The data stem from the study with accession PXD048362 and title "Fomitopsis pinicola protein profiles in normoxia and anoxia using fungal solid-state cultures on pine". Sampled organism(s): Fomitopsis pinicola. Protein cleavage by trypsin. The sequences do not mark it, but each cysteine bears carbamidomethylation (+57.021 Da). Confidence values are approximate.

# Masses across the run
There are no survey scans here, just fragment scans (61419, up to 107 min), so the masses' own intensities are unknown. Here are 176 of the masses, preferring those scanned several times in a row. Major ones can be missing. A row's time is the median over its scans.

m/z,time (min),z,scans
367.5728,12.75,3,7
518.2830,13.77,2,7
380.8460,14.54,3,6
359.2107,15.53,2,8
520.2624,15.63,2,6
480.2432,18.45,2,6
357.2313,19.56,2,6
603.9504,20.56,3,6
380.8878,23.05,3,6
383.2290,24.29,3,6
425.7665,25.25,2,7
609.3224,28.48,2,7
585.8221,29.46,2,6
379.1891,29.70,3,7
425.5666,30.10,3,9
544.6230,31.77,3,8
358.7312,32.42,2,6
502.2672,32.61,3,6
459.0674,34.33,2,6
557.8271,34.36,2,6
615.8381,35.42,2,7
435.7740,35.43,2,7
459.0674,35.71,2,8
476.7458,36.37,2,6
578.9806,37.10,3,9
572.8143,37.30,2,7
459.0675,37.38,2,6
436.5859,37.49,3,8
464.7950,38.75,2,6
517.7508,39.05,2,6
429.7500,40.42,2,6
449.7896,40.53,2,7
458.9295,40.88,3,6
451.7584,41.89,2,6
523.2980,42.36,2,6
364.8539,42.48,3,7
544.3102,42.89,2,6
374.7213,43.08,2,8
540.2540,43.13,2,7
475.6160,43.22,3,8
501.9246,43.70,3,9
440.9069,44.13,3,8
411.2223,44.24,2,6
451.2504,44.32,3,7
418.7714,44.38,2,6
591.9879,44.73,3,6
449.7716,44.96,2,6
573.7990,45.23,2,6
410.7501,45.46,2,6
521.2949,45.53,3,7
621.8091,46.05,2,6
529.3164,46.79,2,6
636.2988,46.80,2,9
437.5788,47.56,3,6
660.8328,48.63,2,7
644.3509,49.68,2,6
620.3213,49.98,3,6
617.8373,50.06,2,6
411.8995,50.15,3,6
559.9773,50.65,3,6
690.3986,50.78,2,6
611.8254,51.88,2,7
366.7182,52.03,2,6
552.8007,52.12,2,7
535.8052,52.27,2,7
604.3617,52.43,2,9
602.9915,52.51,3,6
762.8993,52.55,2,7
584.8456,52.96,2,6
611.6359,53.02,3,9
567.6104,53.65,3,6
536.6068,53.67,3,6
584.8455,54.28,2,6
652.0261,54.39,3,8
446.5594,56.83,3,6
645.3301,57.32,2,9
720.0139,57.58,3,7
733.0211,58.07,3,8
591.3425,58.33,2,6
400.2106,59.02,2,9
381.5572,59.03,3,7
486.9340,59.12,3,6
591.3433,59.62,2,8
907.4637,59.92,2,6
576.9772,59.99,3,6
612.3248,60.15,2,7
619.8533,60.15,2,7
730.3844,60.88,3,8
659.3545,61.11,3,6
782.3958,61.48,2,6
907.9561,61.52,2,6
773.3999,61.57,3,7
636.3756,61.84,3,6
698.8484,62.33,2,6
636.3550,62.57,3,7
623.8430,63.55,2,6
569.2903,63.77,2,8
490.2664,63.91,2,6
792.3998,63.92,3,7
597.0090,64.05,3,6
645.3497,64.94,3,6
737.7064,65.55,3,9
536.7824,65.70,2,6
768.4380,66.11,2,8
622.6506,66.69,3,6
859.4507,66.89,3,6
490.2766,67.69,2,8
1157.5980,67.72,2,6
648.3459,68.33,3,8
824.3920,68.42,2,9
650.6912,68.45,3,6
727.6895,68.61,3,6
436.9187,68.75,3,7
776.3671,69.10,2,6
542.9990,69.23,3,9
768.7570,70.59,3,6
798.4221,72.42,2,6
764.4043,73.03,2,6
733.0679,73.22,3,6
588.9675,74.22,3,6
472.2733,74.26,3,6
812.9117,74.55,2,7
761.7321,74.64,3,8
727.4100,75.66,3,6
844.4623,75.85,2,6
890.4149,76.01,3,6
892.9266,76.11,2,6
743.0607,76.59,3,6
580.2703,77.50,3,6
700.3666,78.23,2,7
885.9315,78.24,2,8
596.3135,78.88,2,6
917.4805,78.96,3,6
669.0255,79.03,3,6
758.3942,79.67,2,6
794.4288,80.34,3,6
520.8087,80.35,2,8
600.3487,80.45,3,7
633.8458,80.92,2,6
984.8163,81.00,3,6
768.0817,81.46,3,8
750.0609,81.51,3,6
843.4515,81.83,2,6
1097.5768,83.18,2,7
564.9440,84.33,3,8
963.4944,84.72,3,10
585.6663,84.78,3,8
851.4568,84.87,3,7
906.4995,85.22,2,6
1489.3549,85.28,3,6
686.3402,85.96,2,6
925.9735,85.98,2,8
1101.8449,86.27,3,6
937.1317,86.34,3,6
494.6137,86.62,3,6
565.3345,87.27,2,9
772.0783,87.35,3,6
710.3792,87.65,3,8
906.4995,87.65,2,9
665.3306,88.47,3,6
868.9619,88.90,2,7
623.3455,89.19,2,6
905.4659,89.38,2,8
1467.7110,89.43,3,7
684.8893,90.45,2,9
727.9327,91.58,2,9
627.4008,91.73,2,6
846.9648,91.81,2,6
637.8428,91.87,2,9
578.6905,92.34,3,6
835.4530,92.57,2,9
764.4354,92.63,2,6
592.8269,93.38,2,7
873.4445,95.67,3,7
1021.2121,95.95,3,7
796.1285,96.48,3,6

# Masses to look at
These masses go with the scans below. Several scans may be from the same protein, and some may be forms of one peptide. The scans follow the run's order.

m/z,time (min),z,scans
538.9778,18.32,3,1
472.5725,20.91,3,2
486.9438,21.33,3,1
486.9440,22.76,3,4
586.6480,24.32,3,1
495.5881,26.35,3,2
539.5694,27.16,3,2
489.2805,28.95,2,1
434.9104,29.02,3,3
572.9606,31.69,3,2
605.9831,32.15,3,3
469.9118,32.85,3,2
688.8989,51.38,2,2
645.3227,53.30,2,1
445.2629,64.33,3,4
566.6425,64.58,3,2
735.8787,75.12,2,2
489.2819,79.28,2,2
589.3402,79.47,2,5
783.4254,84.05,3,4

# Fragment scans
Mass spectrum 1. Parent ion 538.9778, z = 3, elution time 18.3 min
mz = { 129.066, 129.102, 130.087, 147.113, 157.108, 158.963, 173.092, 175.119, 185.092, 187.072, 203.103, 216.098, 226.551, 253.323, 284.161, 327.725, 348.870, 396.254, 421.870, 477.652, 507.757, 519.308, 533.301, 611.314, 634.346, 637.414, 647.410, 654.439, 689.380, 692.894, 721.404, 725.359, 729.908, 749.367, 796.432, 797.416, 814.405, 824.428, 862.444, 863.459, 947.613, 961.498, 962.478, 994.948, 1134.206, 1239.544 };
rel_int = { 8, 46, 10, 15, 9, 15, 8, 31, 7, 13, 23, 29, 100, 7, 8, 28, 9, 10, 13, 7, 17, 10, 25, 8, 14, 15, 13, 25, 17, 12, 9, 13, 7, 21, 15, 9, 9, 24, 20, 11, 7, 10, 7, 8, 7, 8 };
Identified fragments: {"175.12": "y1", "327.73": "y5(2+)", "533.30": "parent-17(3+)", "654.44": "y5", "824.43": "b7", "637.41": "y5-17", "796.43": "a7", "634.35": "b11-17(2+)", "725.36": "b6", "396.25": "y6(2+)", "721.40": "y12-17(2+)", "157.11": "y1-18", "611.31": "b5", "729.91": "y12(2+)"}
Sequence: REPVENVHPIIRR (99%)
Protein: TauD/TfdA-like domain-containing protein (FOMPIDRAFT_1046262, S8FT35, Fomitopsis schrenkii)

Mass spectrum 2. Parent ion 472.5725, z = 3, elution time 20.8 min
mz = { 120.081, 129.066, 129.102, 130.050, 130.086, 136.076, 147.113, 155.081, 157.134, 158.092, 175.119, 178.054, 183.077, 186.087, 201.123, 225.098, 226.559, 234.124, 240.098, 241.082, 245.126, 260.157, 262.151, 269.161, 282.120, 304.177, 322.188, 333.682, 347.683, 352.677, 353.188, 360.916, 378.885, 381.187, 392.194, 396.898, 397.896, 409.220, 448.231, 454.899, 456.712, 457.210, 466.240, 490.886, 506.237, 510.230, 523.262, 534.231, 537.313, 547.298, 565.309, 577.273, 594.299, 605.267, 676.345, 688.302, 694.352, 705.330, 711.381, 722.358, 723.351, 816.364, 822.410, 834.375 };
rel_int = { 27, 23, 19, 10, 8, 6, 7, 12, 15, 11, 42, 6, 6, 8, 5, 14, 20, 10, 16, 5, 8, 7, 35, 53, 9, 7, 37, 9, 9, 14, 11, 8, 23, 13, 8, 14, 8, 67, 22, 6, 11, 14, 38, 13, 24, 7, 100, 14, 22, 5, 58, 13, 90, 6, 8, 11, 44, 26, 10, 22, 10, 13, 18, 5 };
Identified fragments: {"523.26": "y4", "594.30": "y5", "409.22": "b4", "565.31": "b6", "694.35": "b7", "175.12": "y1", "466.24": "b5", "322.19": "b3", "262.15": "y2", "120.08": "F immonium", "705.33": "y6-17", "506.24": "y4-17", "722.36": "y6", "448.23": "b5-18", "537.31": "a6", "822.41": "b8", "157.13": "a2", "352.68": "y6-18(2+)", "225.10": "int HS", "577.27": "y5-17", "381.19": "int HSGV", "158.09": "y1-17", "282.12": "int HSG", "347.68": "b7(2+)", "392.19": "y3-17", "676.35": "b7-18", "245.13": "y2-17", "186.09": "int AN", "304.18": "b3-18", "547.30": "b6-18", "834.38": "y7-17"}
Sequence: AIHSGVEQANFSR (99%)
Protein: TauD/TfdA-like domain-containing protein (FOMPIDRAFT_1046262, S8FT35, Fomitopsis schrenkii)

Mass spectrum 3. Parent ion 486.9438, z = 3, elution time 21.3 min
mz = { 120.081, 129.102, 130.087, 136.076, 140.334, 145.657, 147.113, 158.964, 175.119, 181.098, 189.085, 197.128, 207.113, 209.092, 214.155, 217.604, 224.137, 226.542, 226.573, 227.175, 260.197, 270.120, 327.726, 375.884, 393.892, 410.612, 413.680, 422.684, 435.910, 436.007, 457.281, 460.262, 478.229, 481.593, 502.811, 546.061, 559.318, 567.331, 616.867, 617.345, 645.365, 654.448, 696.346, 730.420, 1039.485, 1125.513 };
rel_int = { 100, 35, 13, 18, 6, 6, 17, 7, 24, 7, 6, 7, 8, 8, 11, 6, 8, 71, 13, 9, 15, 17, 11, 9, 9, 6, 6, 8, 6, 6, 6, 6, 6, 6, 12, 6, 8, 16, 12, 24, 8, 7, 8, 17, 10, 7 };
Relative to scan 1, the neutral mass is about 156.10 Da lighter. Shared peaks include that scan's y1, y5 and y5(2+).
Identified fragments: {"175.12": "y1", "567.33": "y9(2+)", "502.81": "y8(2+)", "616.87": "y10(2+)", "327.73": "y5(2+)", "209.09": "b2-18", "654.45": "y5"}
Sequence: EPVENVHPIIRR (90%)
Protein: TauD/TfdA-like domain-containing protein (FOMPIDRAFT_1046262, S8FT35, Fomitopsis schrenkii)

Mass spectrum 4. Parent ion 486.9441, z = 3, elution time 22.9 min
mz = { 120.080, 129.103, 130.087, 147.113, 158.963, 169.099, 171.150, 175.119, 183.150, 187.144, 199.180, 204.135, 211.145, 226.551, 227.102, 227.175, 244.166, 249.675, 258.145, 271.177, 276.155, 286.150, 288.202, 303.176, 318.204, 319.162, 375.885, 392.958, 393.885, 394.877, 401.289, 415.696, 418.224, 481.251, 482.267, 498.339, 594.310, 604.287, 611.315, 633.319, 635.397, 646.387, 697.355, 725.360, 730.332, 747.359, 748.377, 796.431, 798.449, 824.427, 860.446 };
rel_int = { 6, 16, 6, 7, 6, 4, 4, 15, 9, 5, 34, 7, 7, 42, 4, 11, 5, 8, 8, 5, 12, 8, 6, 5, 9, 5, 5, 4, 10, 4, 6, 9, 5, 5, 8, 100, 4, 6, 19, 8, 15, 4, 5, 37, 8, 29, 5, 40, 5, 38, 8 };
Relative to scan 1, the neutral mass is about 156.10 Da lighter. The peaks in common include that scan's b5, b6, b7 and y1. Shifted by that mass, divided by the ion's charge: scan 1's y5 to 498.34 (y4 here), y5(2+) to 249.68 (y4(2+) here), y6(2+) to 318.20 (y5(2+) here).
Identified fragments: {"498.34": "y4", "796.43": "a7", "824.43": "b7", "725.36": "b6", "611.32": "b5", "175.12": "y1", "635.40": "y5", "183.15": "int PI-28", "318.20": "y5(2+)", "286.15": "b2", "249.68": "y4(2+)", "482.27": "b4", "211.15": "int PI", "401.29": "y3", "288.20": "y2", "271.18": "y2-17", "481.25": "b8(2+)", "227.10": "int EP"}
Sequence: REPVENVHPIIR (99%)
Protein: TauD/TfdA-like domain-containing protein (FOMPIDRAFT_1046262, S8FT35, Fomitopsis schrenkii)
Looks chimeric with: LLNTNVDGK (2+), giving y1 147.11, y2 204.14, b2 227.18, y3 319.16, y6 633.32, y7 747.36, y8 860.45

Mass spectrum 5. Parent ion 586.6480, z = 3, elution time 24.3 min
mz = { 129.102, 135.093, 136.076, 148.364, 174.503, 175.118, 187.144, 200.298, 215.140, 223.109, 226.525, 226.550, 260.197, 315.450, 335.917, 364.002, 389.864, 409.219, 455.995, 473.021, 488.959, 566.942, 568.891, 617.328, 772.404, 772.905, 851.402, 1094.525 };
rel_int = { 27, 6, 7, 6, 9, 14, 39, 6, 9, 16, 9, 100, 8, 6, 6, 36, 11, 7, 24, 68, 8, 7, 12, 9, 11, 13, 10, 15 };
Identified fragments: {"187.14": "a2", "1094.53": "y10", "175.12": "y1", "772.91": "y14(2+) iso1", "772.40": "y14(2+)", "851.40": "y7", "215.14": "b2", "409.22": "y3"}
Sequence: TLKAIHSGVEQANFSR (90%)
Protein: TauD/TfdA-like domain-containing protein (FOMPIDRAFT_1046262, S8FT35, Fomitopsis schrenkii)

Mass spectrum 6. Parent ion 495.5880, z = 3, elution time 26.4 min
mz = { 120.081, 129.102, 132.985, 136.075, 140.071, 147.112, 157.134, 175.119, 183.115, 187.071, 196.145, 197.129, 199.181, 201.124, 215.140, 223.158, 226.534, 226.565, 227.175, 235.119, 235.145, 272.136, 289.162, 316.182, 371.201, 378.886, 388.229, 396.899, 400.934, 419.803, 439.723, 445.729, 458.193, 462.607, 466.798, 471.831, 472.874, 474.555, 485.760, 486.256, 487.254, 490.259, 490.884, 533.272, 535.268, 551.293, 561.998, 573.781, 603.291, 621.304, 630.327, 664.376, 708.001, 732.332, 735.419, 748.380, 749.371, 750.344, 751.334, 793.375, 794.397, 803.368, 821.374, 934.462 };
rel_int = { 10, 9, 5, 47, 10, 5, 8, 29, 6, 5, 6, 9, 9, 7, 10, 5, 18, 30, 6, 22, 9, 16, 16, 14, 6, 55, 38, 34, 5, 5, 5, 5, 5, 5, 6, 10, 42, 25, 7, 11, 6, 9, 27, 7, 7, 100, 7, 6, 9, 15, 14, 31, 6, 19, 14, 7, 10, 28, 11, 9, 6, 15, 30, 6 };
Identified fragments: {"551.29": "y4", "136.08": "Y immonium", "388.23": "y3", "664.38": "y5", "821.37": "b8", "175.12": "y1", "750.34": "b7", "235.12": "b2", "732.33": "b7-18", "289.16": "y2", "272.14": "y2-17", "621.30": "b6", "803.37": "b8-18", "735.42": "y6", "603.29": "b6-18", "197.13": "int PV", "201.12": "int VT", "934.46": "b9", "183.12": "int VT-18", "371.20": "y3-17", "187.07": "int GE"}
Sequence: HPVTGEEAIYVNR (99%)
Protein: TauD/TfdA-like domain-containing protein (FOMPIDRAFT_1046262, S8FT35, Fomitopsis schrenkii)

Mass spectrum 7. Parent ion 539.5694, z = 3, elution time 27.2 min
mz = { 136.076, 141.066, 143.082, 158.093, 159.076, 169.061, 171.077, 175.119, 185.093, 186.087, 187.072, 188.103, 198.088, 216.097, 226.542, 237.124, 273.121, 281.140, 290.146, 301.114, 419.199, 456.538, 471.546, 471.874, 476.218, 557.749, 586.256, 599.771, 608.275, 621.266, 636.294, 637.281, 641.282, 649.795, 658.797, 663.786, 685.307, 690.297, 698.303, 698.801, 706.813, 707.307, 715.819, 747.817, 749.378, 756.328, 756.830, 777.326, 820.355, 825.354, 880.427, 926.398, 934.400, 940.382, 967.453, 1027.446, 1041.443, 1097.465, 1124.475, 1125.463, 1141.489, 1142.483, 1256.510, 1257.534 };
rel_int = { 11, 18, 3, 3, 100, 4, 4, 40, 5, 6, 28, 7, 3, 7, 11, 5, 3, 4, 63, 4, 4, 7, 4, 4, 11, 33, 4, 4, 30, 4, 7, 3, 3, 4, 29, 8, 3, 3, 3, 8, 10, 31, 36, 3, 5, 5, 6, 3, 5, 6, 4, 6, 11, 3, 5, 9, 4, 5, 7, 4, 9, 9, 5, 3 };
Identified fragments: {"159.08": "a2", "290.15": "y2", "175.12": "y1", "715.82": "y11(2+)", "557.75": "y8(2+)", "707.31": "y11-17(2+)", "608.28": "y9(2+)", "658.80": "y10(2+)", "187.07": "b2", "136.08": "Y immonium", "476.22": "y7(2+)", "934.40": "y7-17", "706.81": "y11-18(2+)", "188.10": "int NT-28", "216.10": "int NT", "186.09": "int AN", "820.36": "y6-17", "1097.47": "y8-17", "281.14": "y4(2+)", "419.20": "y6(2+)", "649.80": "y10-18(2+)", "301.11": "b3", "169.06": "b2-18", "158.09": "y1-17", "198.09": "int NT-18", "273.12": "a3"}
Sequence: DANTTYNFERDDR (99%)
Protein: TauD/TfdA-like domain-containing protein (FOMPIDRAFT_1046262, S8FT35, Fomitopsis schrenkii)

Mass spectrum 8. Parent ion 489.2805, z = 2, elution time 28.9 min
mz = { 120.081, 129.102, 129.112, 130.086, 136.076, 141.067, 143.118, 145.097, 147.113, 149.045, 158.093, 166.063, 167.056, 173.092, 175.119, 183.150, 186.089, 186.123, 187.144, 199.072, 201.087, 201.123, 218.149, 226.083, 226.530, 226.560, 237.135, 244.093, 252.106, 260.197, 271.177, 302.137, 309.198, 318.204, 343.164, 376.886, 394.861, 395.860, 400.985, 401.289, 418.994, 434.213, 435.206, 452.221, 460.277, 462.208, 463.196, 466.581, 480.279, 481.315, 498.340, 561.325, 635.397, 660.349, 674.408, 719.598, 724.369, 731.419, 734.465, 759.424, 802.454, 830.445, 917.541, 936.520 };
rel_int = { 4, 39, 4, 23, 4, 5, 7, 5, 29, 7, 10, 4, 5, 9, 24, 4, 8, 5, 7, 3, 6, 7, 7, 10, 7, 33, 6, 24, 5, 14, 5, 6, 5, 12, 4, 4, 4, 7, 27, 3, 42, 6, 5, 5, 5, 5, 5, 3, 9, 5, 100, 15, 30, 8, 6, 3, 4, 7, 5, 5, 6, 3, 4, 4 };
Compared with scan 4, the neutral mass is about 481.26 Da lighter. Shared peaks include that scan's y1, y3, y4, y5 and y5(2+). Moved by the same mass: scan 4's b6 to 244.09 (b2 here), b7 to 343.16 (b3 here).
Identified fragments: {"498.34": "y4", "635.40": "y5", "244.09": "b2", "175.12": "y1", "318.20": "y5(2+)", "226.08": "b2-18", "158.09": "y1-17", "480.28": "parent-18(2+)", "462.21": "b4-18", "481.32": "y4-17", "463.20": "b4-17", "734.47": "y6", "271.18": "y2-17", "129.11": "R immonium", "343.16": "b3", "401.29": "y3"}
Sequence: ENVHPIIR (99%)
Protein: TauD/TfdA-like domain-containing protein (FOMPIDRAFT_1046262, S8FT35, Fomitopsis schrenkii)

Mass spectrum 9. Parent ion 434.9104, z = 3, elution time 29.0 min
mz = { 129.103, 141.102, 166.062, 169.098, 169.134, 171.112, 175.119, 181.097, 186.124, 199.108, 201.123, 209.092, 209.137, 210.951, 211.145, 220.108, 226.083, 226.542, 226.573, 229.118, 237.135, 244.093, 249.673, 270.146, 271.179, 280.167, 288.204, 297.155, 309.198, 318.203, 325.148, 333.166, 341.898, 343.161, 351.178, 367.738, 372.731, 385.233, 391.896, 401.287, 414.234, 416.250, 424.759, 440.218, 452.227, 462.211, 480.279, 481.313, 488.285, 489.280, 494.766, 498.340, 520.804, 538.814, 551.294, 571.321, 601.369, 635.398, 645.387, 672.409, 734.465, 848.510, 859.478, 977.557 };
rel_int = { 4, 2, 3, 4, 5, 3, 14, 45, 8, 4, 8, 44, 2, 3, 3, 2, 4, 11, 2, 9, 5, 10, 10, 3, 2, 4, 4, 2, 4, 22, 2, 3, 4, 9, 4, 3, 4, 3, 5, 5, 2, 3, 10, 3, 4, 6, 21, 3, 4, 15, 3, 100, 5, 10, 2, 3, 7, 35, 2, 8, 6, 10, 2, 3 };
Relative to scan 3, the neutral mass is about 156.10 Da lighter. Shared peaks include scan 3's y1. Shifted by that mass, divided by the ion's charge: that scan's y5 to 498.34 (y4 here), y5(2+) to 249.67 (y4(2+) here), y8(2+) to 424.76 (y7(2+) here), y9(2+) to 489.28 (y8(2+) here), y10(2+) to 538.81 (y9(2+) here).
Identified fragments: {"498.34": "y4", "209.09": "b2-18", "635.40": "y5", "318.20": "y5(2+)", "480.28": "y8-18(2+)", "489.28": "y8(2+)", "175.12": "y1", "848.51": "y7", "538.81": "y9(2+)", "244.09": "int EN", "424.76": "y7(2+)", "249.67": "y4(2+)", "229.12": "int VE", "343.16": "int VEN", "201.12": "int VE-28", "734.47": "y6", "237.14": "int VH", "401.29": "y3", "391.90": "y10(3+)", "199.11": "a2", "288.20": "y2", "351.18": "int NVH", "226.08": "int EN-18", "481.31": "y4-17", "977.56": "y8", "367.74": "y6(2+)", "416.25": "y7-17(2+)", "211.15": "int PI", "271.18": "y2-17", "325.15": "int VEN-18"}
Sequence: EPVENVHPIIR (99%)
Protein: TauD/TfdA-like domain-containing protein (FOMPIDRAFT_1046262, S8FT35, Fomitopsis schrenkii)
Looks chimeric with: TPALVVDR (2+), giving b3 270.15, y4 488.29, y5 601.37, y6 672.41

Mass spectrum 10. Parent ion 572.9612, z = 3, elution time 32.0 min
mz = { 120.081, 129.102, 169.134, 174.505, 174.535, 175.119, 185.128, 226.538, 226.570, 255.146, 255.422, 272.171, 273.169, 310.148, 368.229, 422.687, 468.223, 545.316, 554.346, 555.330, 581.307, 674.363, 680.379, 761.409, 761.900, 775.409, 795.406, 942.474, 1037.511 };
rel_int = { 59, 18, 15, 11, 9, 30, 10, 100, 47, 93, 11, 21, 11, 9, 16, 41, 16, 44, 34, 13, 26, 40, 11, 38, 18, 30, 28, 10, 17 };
Identified fragments: {"120.08": "F immonium", "545.32": "y5", "674.36": "y6", "175.12": "y1", "775.41": "y7", "795.41": "b8", "581.31": "b6", "1037.51": "y9", "468.22": "b5", "680.38": "b7", "942.47": "b9", "310.15": "b3"}
Sequence: TAHSAIVDFTEGGQKR (99%)
Protein: TauD/TfdA-like domain-containing protein (FOMPIDRAFT_1046262, S8FT35, Fomitopsis schrenkii)

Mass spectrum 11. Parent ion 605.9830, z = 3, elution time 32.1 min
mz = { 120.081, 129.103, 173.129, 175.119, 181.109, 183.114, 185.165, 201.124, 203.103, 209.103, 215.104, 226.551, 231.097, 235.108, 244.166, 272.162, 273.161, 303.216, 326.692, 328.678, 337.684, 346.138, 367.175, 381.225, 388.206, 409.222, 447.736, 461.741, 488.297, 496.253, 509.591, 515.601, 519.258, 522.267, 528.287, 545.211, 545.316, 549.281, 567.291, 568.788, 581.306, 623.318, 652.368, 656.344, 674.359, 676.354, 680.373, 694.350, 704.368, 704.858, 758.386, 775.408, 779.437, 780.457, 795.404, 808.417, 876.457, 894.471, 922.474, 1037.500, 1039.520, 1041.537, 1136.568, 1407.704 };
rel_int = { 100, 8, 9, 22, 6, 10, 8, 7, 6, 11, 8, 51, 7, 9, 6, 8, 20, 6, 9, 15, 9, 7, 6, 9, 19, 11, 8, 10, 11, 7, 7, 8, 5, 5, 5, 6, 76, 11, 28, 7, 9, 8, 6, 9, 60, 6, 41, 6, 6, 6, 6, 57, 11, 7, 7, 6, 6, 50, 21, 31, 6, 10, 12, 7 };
Relative to scan 10, the neutral mass is about 99.07 Da heavier. Recurring here: that scan's y1, y5, y6, y7 and y9. Shifted by that mass: scan 10's b3 to 409.22 (b4 here), b5 to 567.29 (b6 here), b6 to 680.37 (b7 here), b7 to 779.44 (b8 here), b8 to 894.47 (b9 here).
Identified fragments: {"120.08": "F immonium", "545.32": "y5", "674.36": "y6", "775.41": "y7", "894.47": "b9", "680.37": "b7", "1037.50": "y9", "567.29": "b6", "175.12": "y1", "922.47": "y8", "273.16": "y5(2+)", "388.21": "y7(2+)", "328.68": "y6-18(2+)", "1136.57": "y10", "209.10": "int AH", "549.28": "b6-18", "409.22": "b4", "779.44": "b8", "488.30": "y4", "1041.54": "b10", "183.11": "b2-18", "461.74": "y8(2+)", "337.68": "y6(2+)", "173.13": "a2", "656.34": "y6-18", "381.23": "b8-18(2+)", "515.60": "y14(3+)", "272.16": "b3", "215.10": "int VD", "447.74": "b9(2+)", "1407.70": "y13", "201.12": "b2", "568.79": "y10(2+)", "496.25": "b5", "231.10": "int TE", "758.39": "y7-17", "704.37": "y13(2+)", "876.46": "b9-18", "367.18": "int AHSA", "303.22": "y2", "181.11": "int AH-28", "244.17": "a3", "203.10": "int TE-28", "808.42": "y15(2+)", "519.26": "y9(2+)", "528.29": "y5-17"}
Sequence: VTAHSAIVDFTEGGQKR (99%)
Protein: TauD/TfdA-like domain-containing protein (FOMPIDRAFT_1046262, S8FT35, Fomitopsis schrenkii)

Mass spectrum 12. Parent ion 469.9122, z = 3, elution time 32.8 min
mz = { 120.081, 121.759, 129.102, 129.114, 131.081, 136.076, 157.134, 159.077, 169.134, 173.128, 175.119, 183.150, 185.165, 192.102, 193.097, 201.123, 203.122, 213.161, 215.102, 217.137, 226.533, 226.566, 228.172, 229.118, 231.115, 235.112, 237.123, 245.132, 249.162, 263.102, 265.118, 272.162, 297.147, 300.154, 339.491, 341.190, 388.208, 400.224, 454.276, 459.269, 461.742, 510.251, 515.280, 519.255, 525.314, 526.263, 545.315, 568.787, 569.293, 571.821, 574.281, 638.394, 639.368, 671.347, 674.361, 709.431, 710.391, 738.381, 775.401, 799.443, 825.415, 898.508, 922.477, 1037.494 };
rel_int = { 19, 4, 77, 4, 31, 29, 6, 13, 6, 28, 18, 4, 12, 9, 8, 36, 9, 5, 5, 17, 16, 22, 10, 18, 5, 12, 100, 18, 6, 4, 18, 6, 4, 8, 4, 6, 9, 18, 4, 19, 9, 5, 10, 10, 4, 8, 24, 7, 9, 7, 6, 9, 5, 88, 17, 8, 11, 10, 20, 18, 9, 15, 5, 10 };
Against scan 10, this peptide measures about 309.15 Da lighter. Shared peaks include that scan's y1, y5, y6, y7 and y9. Moved by the same mass: that scan's b5 to 159.08 (b2 here), b6 to 272.16 (b3 here).
Identified fragments: {"131.08": "a2", "545.32": "y5", "775.40": "y7", "120.08": "F immonium", "175.12": "y1", "674.36": "y6", "159.08": "b2", "1037.49": "y9", "519.26": "y9(2+)", "569.29": "y10(2+) iso1", "461.74": "y8(2+)", "388.21": "y7(2+)", "568.79": "y10(2+)", "272.16": "b3", "510.25": "y9-18(2+)", "922.48": "y8", "129.11": "R immonium"}
Sequence: SAIVDFTEGGQKR (99%)
Protein: TauD/TfdA-like domain-containing protein (FOMPIDRAFT_1046262, S8FT35, Fomitopsis schrenkii)

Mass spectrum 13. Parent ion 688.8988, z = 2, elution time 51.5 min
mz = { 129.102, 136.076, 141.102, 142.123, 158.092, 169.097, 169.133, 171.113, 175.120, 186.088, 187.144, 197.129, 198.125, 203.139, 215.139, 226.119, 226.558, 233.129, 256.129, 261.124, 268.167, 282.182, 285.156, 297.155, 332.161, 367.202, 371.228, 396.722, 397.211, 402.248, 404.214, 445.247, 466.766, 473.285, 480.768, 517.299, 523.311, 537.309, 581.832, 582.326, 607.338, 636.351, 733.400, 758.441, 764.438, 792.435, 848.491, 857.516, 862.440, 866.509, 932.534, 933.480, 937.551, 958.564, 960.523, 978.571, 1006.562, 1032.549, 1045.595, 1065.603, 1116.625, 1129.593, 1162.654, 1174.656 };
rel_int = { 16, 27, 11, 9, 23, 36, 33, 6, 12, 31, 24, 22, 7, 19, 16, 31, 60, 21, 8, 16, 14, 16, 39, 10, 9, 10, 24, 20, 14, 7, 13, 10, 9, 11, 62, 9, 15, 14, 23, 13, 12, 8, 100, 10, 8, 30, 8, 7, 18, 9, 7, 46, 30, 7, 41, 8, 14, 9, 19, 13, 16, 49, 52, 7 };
Identified fragments: {"1162.65": "y11", "937.55": "y9", "187.14": "a2", "371.23": "y4", "581.83": "y11(2+)", "197.13": "b2-18", "203.14": "y2", "282.18": "int IPA", "215.14": "b2", "1006.56": "b9", "1065.60": "y10", "297.16": "int PQA", "866.51": "y8", "978.57": "a9", "848.49": "y8-18", "1174.66": "b11"}
Sequence: ITPQAERPIPALA (99%)
Protein: TauD/TfdA-like domain-containing protein (FOMPIDRAFT_1046262, S8FT35, Fomitopsis schrenkii)

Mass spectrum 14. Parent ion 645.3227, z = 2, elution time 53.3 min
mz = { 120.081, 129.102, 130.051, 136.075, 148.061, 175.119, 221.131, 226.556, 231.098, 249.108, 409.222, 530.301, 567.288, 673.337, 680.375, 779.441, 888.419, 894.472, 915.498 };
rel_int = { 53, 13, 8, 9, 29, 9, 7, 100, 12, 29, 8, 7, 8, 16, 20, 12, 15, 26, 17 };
Relative to scan 11, this peptide measures about 526.30 Da lighter. Shared peaks include that scan's b4, b6, b7, b8 and b9. Moved by the same mass: scan 11's y6 to 148.06 (y1 here), y7 to 249.11 (y2 here).
Identified fragments: {"120.08": "F immonium", "249.11": "y2", "148.06": "y1", "894.47": "b9", "680.38": "b7", "231.10": "y2-18", "779.44": "b8", "567.29": "b6", "409.22": "b4", "130.05": "y1-18"}
Sequence: VTAHSAIVDFTE (99%)
Protein: TauD/TfdA-like domain-containing protein (FOMPIDRAFT_1046262, S8FT35, Fomitopsis schrenkii)

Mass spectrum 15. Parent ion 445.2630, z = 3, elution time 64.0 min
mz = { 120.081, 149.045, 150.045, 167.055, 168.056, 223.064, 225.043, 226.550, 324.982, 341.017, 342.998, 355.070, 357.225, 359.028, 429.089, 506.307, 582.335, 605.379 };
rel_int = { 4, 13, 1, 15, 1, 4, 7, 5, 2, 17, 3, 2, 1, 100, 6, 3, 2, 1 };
Identified fragments: {"120.08": "F immonium", "506.31": "y4", "582.34": "b5", "605.38": "y5", "357.23": "b3"}
Sequence: RLSPQFVAFLR (90%)
Protein: TauD/TfdA-like domain-containing protein (FOMPIDRAFT_1046262, S8FT35, Fomitopsis schrenkii)

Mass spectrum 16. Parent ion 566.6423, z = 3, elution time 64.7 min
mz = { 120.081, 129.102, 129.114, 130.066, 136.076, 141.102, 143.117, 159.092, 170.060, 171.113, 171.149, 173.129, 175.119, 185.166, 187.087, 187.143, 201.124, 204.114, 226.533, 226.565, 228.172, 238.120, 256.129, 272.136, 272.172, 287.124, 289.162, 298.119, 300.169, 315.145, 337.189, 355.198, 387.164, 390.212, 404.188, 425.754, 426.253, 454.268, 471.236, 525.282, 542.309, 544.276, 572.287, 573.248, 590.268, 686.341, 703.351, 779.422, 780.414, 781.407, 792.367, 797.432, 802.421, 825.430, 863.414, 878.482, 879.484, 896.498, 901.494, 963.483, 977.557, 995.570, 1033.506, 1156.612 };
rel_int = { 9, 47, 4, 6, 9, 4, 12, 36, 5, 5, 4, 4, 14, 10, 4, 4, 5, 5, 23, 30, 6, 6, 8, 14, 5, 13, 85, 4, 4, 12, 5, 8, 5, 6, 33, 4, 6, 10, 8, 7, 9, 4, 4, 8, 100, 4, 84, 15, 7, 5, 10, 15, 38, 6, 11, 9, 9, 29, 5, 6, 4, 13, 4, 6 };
Identified fragments: {"590.27": "y4", "289.16": "y2", "703.35": "y5", "802.42": "y6", "159.09": "W immonium", "404.19": "y3", "896.50": "b8", "779.42": "b7-18", "797.43": "b7", "175.12": "y1", "272.14": "y2-17", "995.57": "b9", "287.12": "y4-17(2+)", "315.15": "int WQ", "454.27": "int PGTVV", "879.48": "b8-18 iso1", "878.48": "b8-18", "542.31": "b4", "355.20": "int PGTV", "256.13": "int PGT", "525.28": "b4-17", "1156.61": "y10", "390.21": "b7-18(2+)", "228.17": "b2", "238.12": "int PGT-18", "901.49": "y7", "201.12": "int TV", "387.16": "y3-17", "977.56": "b9-18", "129.11": "R immonium", "173.13": "int TV-28", "300.17": "int LW"}
Sequence: VKWQPGTVVLWDNR (95%)
Protein: TauD/TfdA-like domain-containing protein (FOMPIDRAFT_1046262, S8FT35, Fomitopsis schrenkii)

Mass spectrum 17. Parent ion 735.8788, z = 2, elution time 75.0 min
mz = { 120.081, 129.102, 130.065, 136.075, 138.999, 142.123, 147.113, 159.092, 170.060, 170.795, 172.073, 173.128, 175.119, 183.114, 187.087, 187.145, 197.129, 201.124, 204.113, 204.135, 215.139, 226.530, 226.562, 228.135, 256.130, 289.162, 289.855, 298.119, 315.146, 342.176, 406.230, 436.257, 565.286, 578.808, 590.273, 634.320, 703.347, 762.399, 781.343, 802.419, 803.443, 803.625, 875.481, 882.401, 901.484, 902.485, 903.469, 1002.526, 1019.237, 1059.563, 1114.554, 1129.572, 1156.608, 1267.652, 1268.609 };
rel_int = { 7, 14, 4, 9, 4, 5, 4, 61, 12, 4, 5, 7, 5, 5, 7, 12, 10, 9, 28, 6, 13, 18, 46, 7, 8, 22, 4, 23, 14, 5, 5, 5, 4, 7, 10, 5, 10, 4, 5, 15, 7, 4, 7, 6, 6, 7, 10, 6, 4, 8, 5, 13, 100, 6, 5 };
Compared with scan 16, the neutral mass is about 227.16 Da lighter. The peaks in common include scan 16's y1, y2, y4, y5, y6, y7 and y10. Moved by the same mass: that scan's b4 to 315.15 (b2 here).
Identified fragments: {"1156.61": "y10", "159.09": "W immonium", "298.12": "b2-17", "289.16": "y2", "802.42": "y6", "315.15": "b2", "703.35": "y5", "590.27": "y4", "201.12": "int TV", "256.13": "int PGT", "1059.56": "y9", "173.13": "int TV-28", "578.81": "y10(2+)", "1267.65": "y11-17", "1002.53": "y8", "901.48": "y7", "634.32": "y11-17(2+)", "175.12": "y1", "183.11": "int TV-18"}
Sequence: WQPGTVVLWDNR (99%)
Protein: TauD/TfdA-like domain-containing protein (FOMPIDRAFT_1046262, S8FT35, Fomitopsis schrenkii)

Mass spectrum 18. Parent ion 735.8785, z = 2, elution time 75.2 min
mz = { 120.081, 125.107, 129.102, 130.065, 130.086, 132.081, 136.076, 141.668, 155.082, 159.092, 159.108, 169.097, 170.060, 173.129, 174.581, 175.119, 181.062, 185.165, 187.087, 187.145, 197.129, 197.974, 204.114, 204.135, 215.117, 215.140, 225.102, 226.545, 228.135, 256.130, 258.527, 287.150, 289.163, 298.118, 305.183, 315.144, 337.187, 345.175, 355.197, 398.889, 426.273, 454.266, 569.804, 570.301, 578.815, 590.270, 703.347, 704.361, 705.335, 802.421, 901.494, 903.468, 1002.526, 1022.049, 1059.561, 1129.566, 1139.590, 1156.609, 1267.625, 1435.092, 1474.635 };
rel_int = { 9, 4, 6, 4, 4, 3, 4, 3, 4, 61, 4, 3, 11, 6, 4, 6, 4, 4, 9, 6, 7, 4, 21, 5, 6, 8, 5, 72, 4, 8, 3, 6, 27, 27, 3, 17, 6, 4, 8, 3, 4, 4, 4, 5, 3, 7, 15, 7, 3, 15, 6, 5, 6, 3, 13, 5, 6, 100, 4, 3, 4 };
The same precursor as scan 17 and at about the same time. Recurring here: scan 17's y4, y5, y6, y7, y8, y9, y10 and y10(2+).
Identified fragments: {"1156.61": "y10", "159.09": "W immonium", "289.16": "y2", "298.12": "b2-17", "315.14": "b2", "703.35": "y5", "802.42": "y6", "1059.56": "y9", "355.20": "int PGTV", "256.13": "int PGT", "590.27": "y4", "901.49": "y7", "175.12": "y1", "287.15": "a2", "1002.53": "y8", "1139.59": "y10-17", "570.30": "y10-17(2+)", "1267.63": "y11-17", "454.27": "int PGTVV", "155.08": "int PG", "569.80": "y10-18(2+)", "578.82": "y10(2+)"}
Sequence: WQPGTVVLWDNR (99%)
Protein: TauD/TfdA-like domain-containing protein (FOMPIDRAFT_1046262, S8FT35, Fomitopsis schrenkii)

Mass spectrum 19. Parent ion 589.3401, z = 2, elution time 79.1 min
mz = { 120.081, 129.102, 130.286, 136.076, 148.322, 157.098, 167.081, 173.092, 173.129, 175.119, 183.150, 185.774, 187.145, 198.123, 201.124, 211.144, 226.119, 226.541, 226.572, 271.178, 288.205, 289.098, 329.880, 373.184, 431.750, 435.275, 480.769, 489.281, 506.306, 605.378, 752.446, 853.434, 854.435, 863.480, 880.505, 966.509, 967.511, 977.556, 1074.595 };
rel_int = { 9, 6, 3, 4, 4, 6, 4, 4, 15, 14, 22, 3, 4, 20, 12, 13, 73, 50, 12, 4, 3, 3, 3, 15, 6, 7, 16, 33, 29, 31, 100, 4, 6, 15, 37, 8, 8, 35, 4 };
Compared with scan 15, this peptide measures about 156.10 Da lighter. Shared peaks include scan 15's y4 and y5. Moved by the same mass: scan 15's b3 to 201.12 (b2 here).
Identified fragments: {"752.45": "y6", "226.12": "int PQ", "880.51": "y7", "977.56": "y8", "489.28": "y8(2+)", "605.38": "y5", "506.31": "y4", "198.12": "int PQ-28", "480.77": "y8-17(2+)", "173.13": "a2", "863.48": "y7-17", "373.18": "int PQF", "175.12": "y1", "201.12": "b2", "120.08": "F immonium", "435.28": "y3", "271.18": "y2-17", "288.21": "y2"}
Sequence: LSPQFVAFLR (99%)
Protein: TauD/TfdA-like domain-containing protein (FOMPIDRAFT_1046262, S8FT35, Fomitopsis schrenkii)

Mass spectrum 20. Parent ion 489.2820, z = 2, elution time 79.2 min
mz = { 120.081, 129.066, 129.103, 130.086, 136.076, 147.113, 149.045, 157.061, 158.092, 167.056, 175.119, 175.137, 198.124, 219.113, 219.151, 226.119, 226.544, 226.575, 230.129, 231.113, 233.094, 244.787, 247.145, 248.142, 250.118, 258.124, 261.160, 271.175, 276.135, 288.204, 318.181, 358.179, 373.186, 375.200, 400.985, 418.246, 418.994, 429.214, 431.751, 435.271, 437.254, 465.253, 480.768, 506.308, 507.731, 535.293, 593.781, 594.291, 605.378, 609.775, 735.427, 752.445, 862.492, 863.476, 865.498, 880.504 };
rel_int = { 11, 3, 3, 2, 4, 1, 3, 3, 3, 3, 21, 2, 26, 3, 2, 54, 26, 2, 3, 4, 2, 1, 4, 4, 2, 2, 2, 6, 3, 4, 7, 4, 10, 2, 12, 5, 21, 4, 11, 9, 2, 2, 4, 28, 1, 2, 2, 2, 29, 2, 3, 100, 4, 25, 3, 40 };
Against scan 19, this peptide measures about 200.12 Da lighter. The peaks in common include scan 19's y1, y2, y3, y4, y5, y6 and y7.
Identified fragments: {"752.45": "y6", "226.12": "b2", "880.50": "y7", "605.38": "y5", "506.31": "y4", "198.12": "a2", "863.48": "y7-17", "175.12": "y1", "120.08": "F immonium", "373.19": "b3", "435.27": "y3", "318.18": "int FVA", "271.18": "y2-17", "418.25": "y3-17", "288.20": "y2", "248.14": "int QF-28", "480.77": "parent-17(2+)", "247.15": "int FV", "219.11": "int AF", "158.09": "y1-17", "276.14": "int QF", "465.25": "int FVAF", "219.15": "int FV-28", "261.16": "int FL", "375.20": "int QFV"}
Sequence: PQFVAFLR (99%)
Protein: TauD/TfdA-like domain-containing protein (FOMPIDRAFT_1046262, S8FT35, Fomitopsis schrenkii)

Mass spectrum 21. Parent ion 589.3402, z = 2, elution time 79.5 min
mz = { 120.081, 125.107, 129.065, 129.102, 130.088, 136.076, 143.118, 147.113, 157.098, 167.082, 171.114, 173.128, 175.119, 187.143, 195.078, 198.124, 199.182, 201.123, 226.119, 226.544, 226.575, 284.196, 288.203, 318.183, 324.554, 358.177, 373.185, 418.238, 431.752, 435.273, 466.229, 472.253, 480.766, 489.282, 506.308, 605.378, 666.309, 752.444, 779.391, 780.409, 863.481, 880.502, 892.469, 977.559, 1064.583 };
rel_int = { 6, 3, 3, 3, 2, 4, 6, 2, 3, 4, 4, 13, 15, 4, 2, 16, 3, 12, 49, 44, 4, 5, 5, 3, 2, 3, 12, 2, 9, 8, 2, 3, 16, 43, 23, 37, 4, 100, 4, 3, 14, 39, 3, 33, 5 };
Same precursor as scan 19 and at about the same time. Shared peaks include that scan's y2, y3, y4, y5, y6, y7, y8 and y8(2+).
Identified fragments: {"752.44": "y6", "226.12": "int PQ", "489.28": "y8(2+)", "880.50": "y7", "605.38": "y5", "977.56": "y8", "506.31": "y4", "198.12": "int PQ-28", "480.77": "y8-17(2+)", "175.12": "y1", "863.48": "y7-17", "173.13": "a2", "201.12": "b2", "373.19": "int PQF", "435.27": "y3", "143.12": "int VA-28", "120.08": "F immonium", "288.20": "y2", "1064.58": "y9", "171.11": "int VA", "472.25": "int PQFV", "318.18": "int FVA"}
Sequence: LSPQFVAFLR (99%)
Protein: TauD/TfdA-like domain-containing protein (FOMPIDRAFT_1046262, S8FT35, Fomitopsis schrenkii)

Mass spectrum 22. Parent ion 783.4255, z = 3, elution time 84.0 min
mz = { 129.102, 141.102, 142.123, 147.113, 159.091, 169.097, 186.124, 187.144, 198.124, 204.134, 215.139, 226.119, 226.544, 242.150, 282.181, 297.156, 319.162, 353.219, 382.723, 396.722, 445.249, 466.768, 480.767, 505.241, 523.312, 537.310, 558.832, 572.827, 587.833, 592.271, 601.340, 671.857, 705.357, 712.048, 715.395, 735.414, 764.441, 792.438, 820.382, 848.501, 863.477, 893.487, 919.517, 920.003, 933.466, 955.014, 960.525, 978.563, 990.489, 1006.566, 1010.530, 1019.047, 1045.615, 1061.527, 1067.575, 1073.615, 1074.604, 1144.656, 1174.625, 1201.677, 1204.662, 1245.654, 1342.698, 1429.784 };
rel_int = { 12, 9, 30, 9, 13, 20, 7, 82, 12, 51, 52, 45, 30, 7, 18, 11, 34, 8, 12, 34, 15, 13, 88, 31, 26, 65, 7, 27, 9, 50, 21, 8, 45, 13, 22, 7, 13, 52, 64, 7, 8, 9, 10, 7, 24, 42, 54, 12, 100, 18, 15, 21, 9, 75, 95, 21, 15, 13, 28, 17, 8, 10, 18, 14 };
Against scan 13, this peptide measures about 971.47 Da heavier. Shared peaks include that scan's b2 and b9. Shifted by that mass, divided by the ion's charge: that scan's y2 to 1174.63 (y11 here), y4 to 1342.70 (y13 here), y11(2+) to 1067.58 (y20(2+) here).
Identified fragments: {"990.49": "y9", "1067.58": "y20(2+)", "187.14": "a2", "1061.53": "y10", "820.38": "y7", "215.14": "b2", "204.13": "y2", "592.27": "y5", "226.12": "int PQ", "705.36": "y6", "955.01": "y18(2+)", "319.16": "y3", "505.24": "y4", "1174.63": "y11", "933.47": "y8", "1019.05": "y19(2+)", "169.10": "int PA", "282.18": "int IPA", "1342.70": "y13", "1006.57": "b9", "1010.53": "y19-17(2+)", "712.05": "y20(3+)", "159.09": "W immonium", "129.10": "y1-18", "198.12": "int PQ-28", "297.16": "int PQA", "1245.65": "y12", "587.83": "b11(2+)", "147.11": "y1", "893.49": "b8", "141.10": "int PA-28", "353.22": "int PALA", "671.86": "y13(2+)", "242.15": "int LAG", "186.12": "y2-18"}
Sequence: ITPQAERPIPALAGLDLSWDGK (99%)
Protein: TauD/TfdA-like domain-containing protein (FOMPIDRAFT_1046262, S8FT35, Fomitopsis schrenkii)

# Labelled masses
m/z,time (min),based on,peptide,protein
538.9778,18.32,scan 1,REPVENVHPIIRR,TauD/TfdA-like domain-containing protein (S8FT35)
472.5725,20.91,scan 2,AIHSGVEQANFSR,TauD/TfdA-like domain-containing protein (S8FT35)
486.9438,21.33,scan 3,EPVENVHPIIRR,TauD/TfdA-like domain-containing protein (S8FT35)
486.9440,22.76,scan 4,REPVENVHPIIR,TauD/TfdA-like domain-containing protein (S8FT35)
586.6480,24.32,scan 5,TLKAIHSGVEQANFSR,TauD/TfdA-like domain-containing protein (S8FT35)
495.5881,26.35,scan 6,HPVTGEEAIYVNR,TauD/TfdA-like domain-containing protein (S8FT35)
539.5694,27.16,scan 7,DANTTYNFERDDR,TauD/TfdA-like domain-containing protein (S8FT35)
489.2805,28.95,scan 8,ENVHPIIR,TauD/TfdA-like domain-containing protein (S8FT35)
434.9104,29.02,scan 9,EPVENVHPIIR,TauD/TfdA-like domain-containing protein (S8FT35)
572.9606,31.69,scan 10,TAHSAIVDFTEGGQKR,TauD/TfdA-like domain-containing protein (S8FT35)
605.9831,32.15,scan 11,VTAHSAIVDFTEGGQKR,TauD/TfdA-like domain-containing protein (S8FT35)
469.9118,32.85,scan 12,SAIVDFTEGGQKR,TauD/TfdA-like domain-containing protein (S8FT35)
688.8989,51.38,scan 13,ITPQAERPIPALA,TauD/TfdA-like domain-containing protein (S8FT35)
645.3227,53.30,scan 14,VTAHSAIVDFTE,TauD/TfdA-like domain-containing protein (S8FT35)
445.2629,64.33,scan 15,RLSPQFVAFLR,TauD/TfdA-like domain-containing protein (S8FT35)
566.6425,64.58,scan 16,VKWQPGTVVLWDNR,TauD/TfdA-like domain-containing protein (S8FT35)
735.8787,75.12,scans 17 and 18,WQPGTVVLWDNR,TauD/TfdA-like domain-containing protein (S8FT35)
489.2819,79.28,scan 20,PQFVAFLR,TauD/TfdA-like domain-containing protein (S8FT35)
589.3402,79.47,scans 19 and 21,LSPQFVAFLR,TauD/TfdA-like domain-containing protein (S8FT35)
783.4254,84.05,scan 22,ITPQAERPIPALAGLDLSWDGK,TauD/TfdA-like domain-containing protein (S8FT35)

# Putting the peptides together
- Scans 1, 2, 3, 4, 5, 6, 7, 8, 9, 10, 11, 12, 13, 14, 15, 16, 17, 18, 19, 20, 21 and 22: 20 peptides of TauD/TfdA-like domain-containing protein (FOMPIDRAFT_1046262, S8FT35, Fomitopsis schrenkii). These scans cover residues 167-179, 224-250, 260-285, 320-350 and 355-376 of its 380 residues.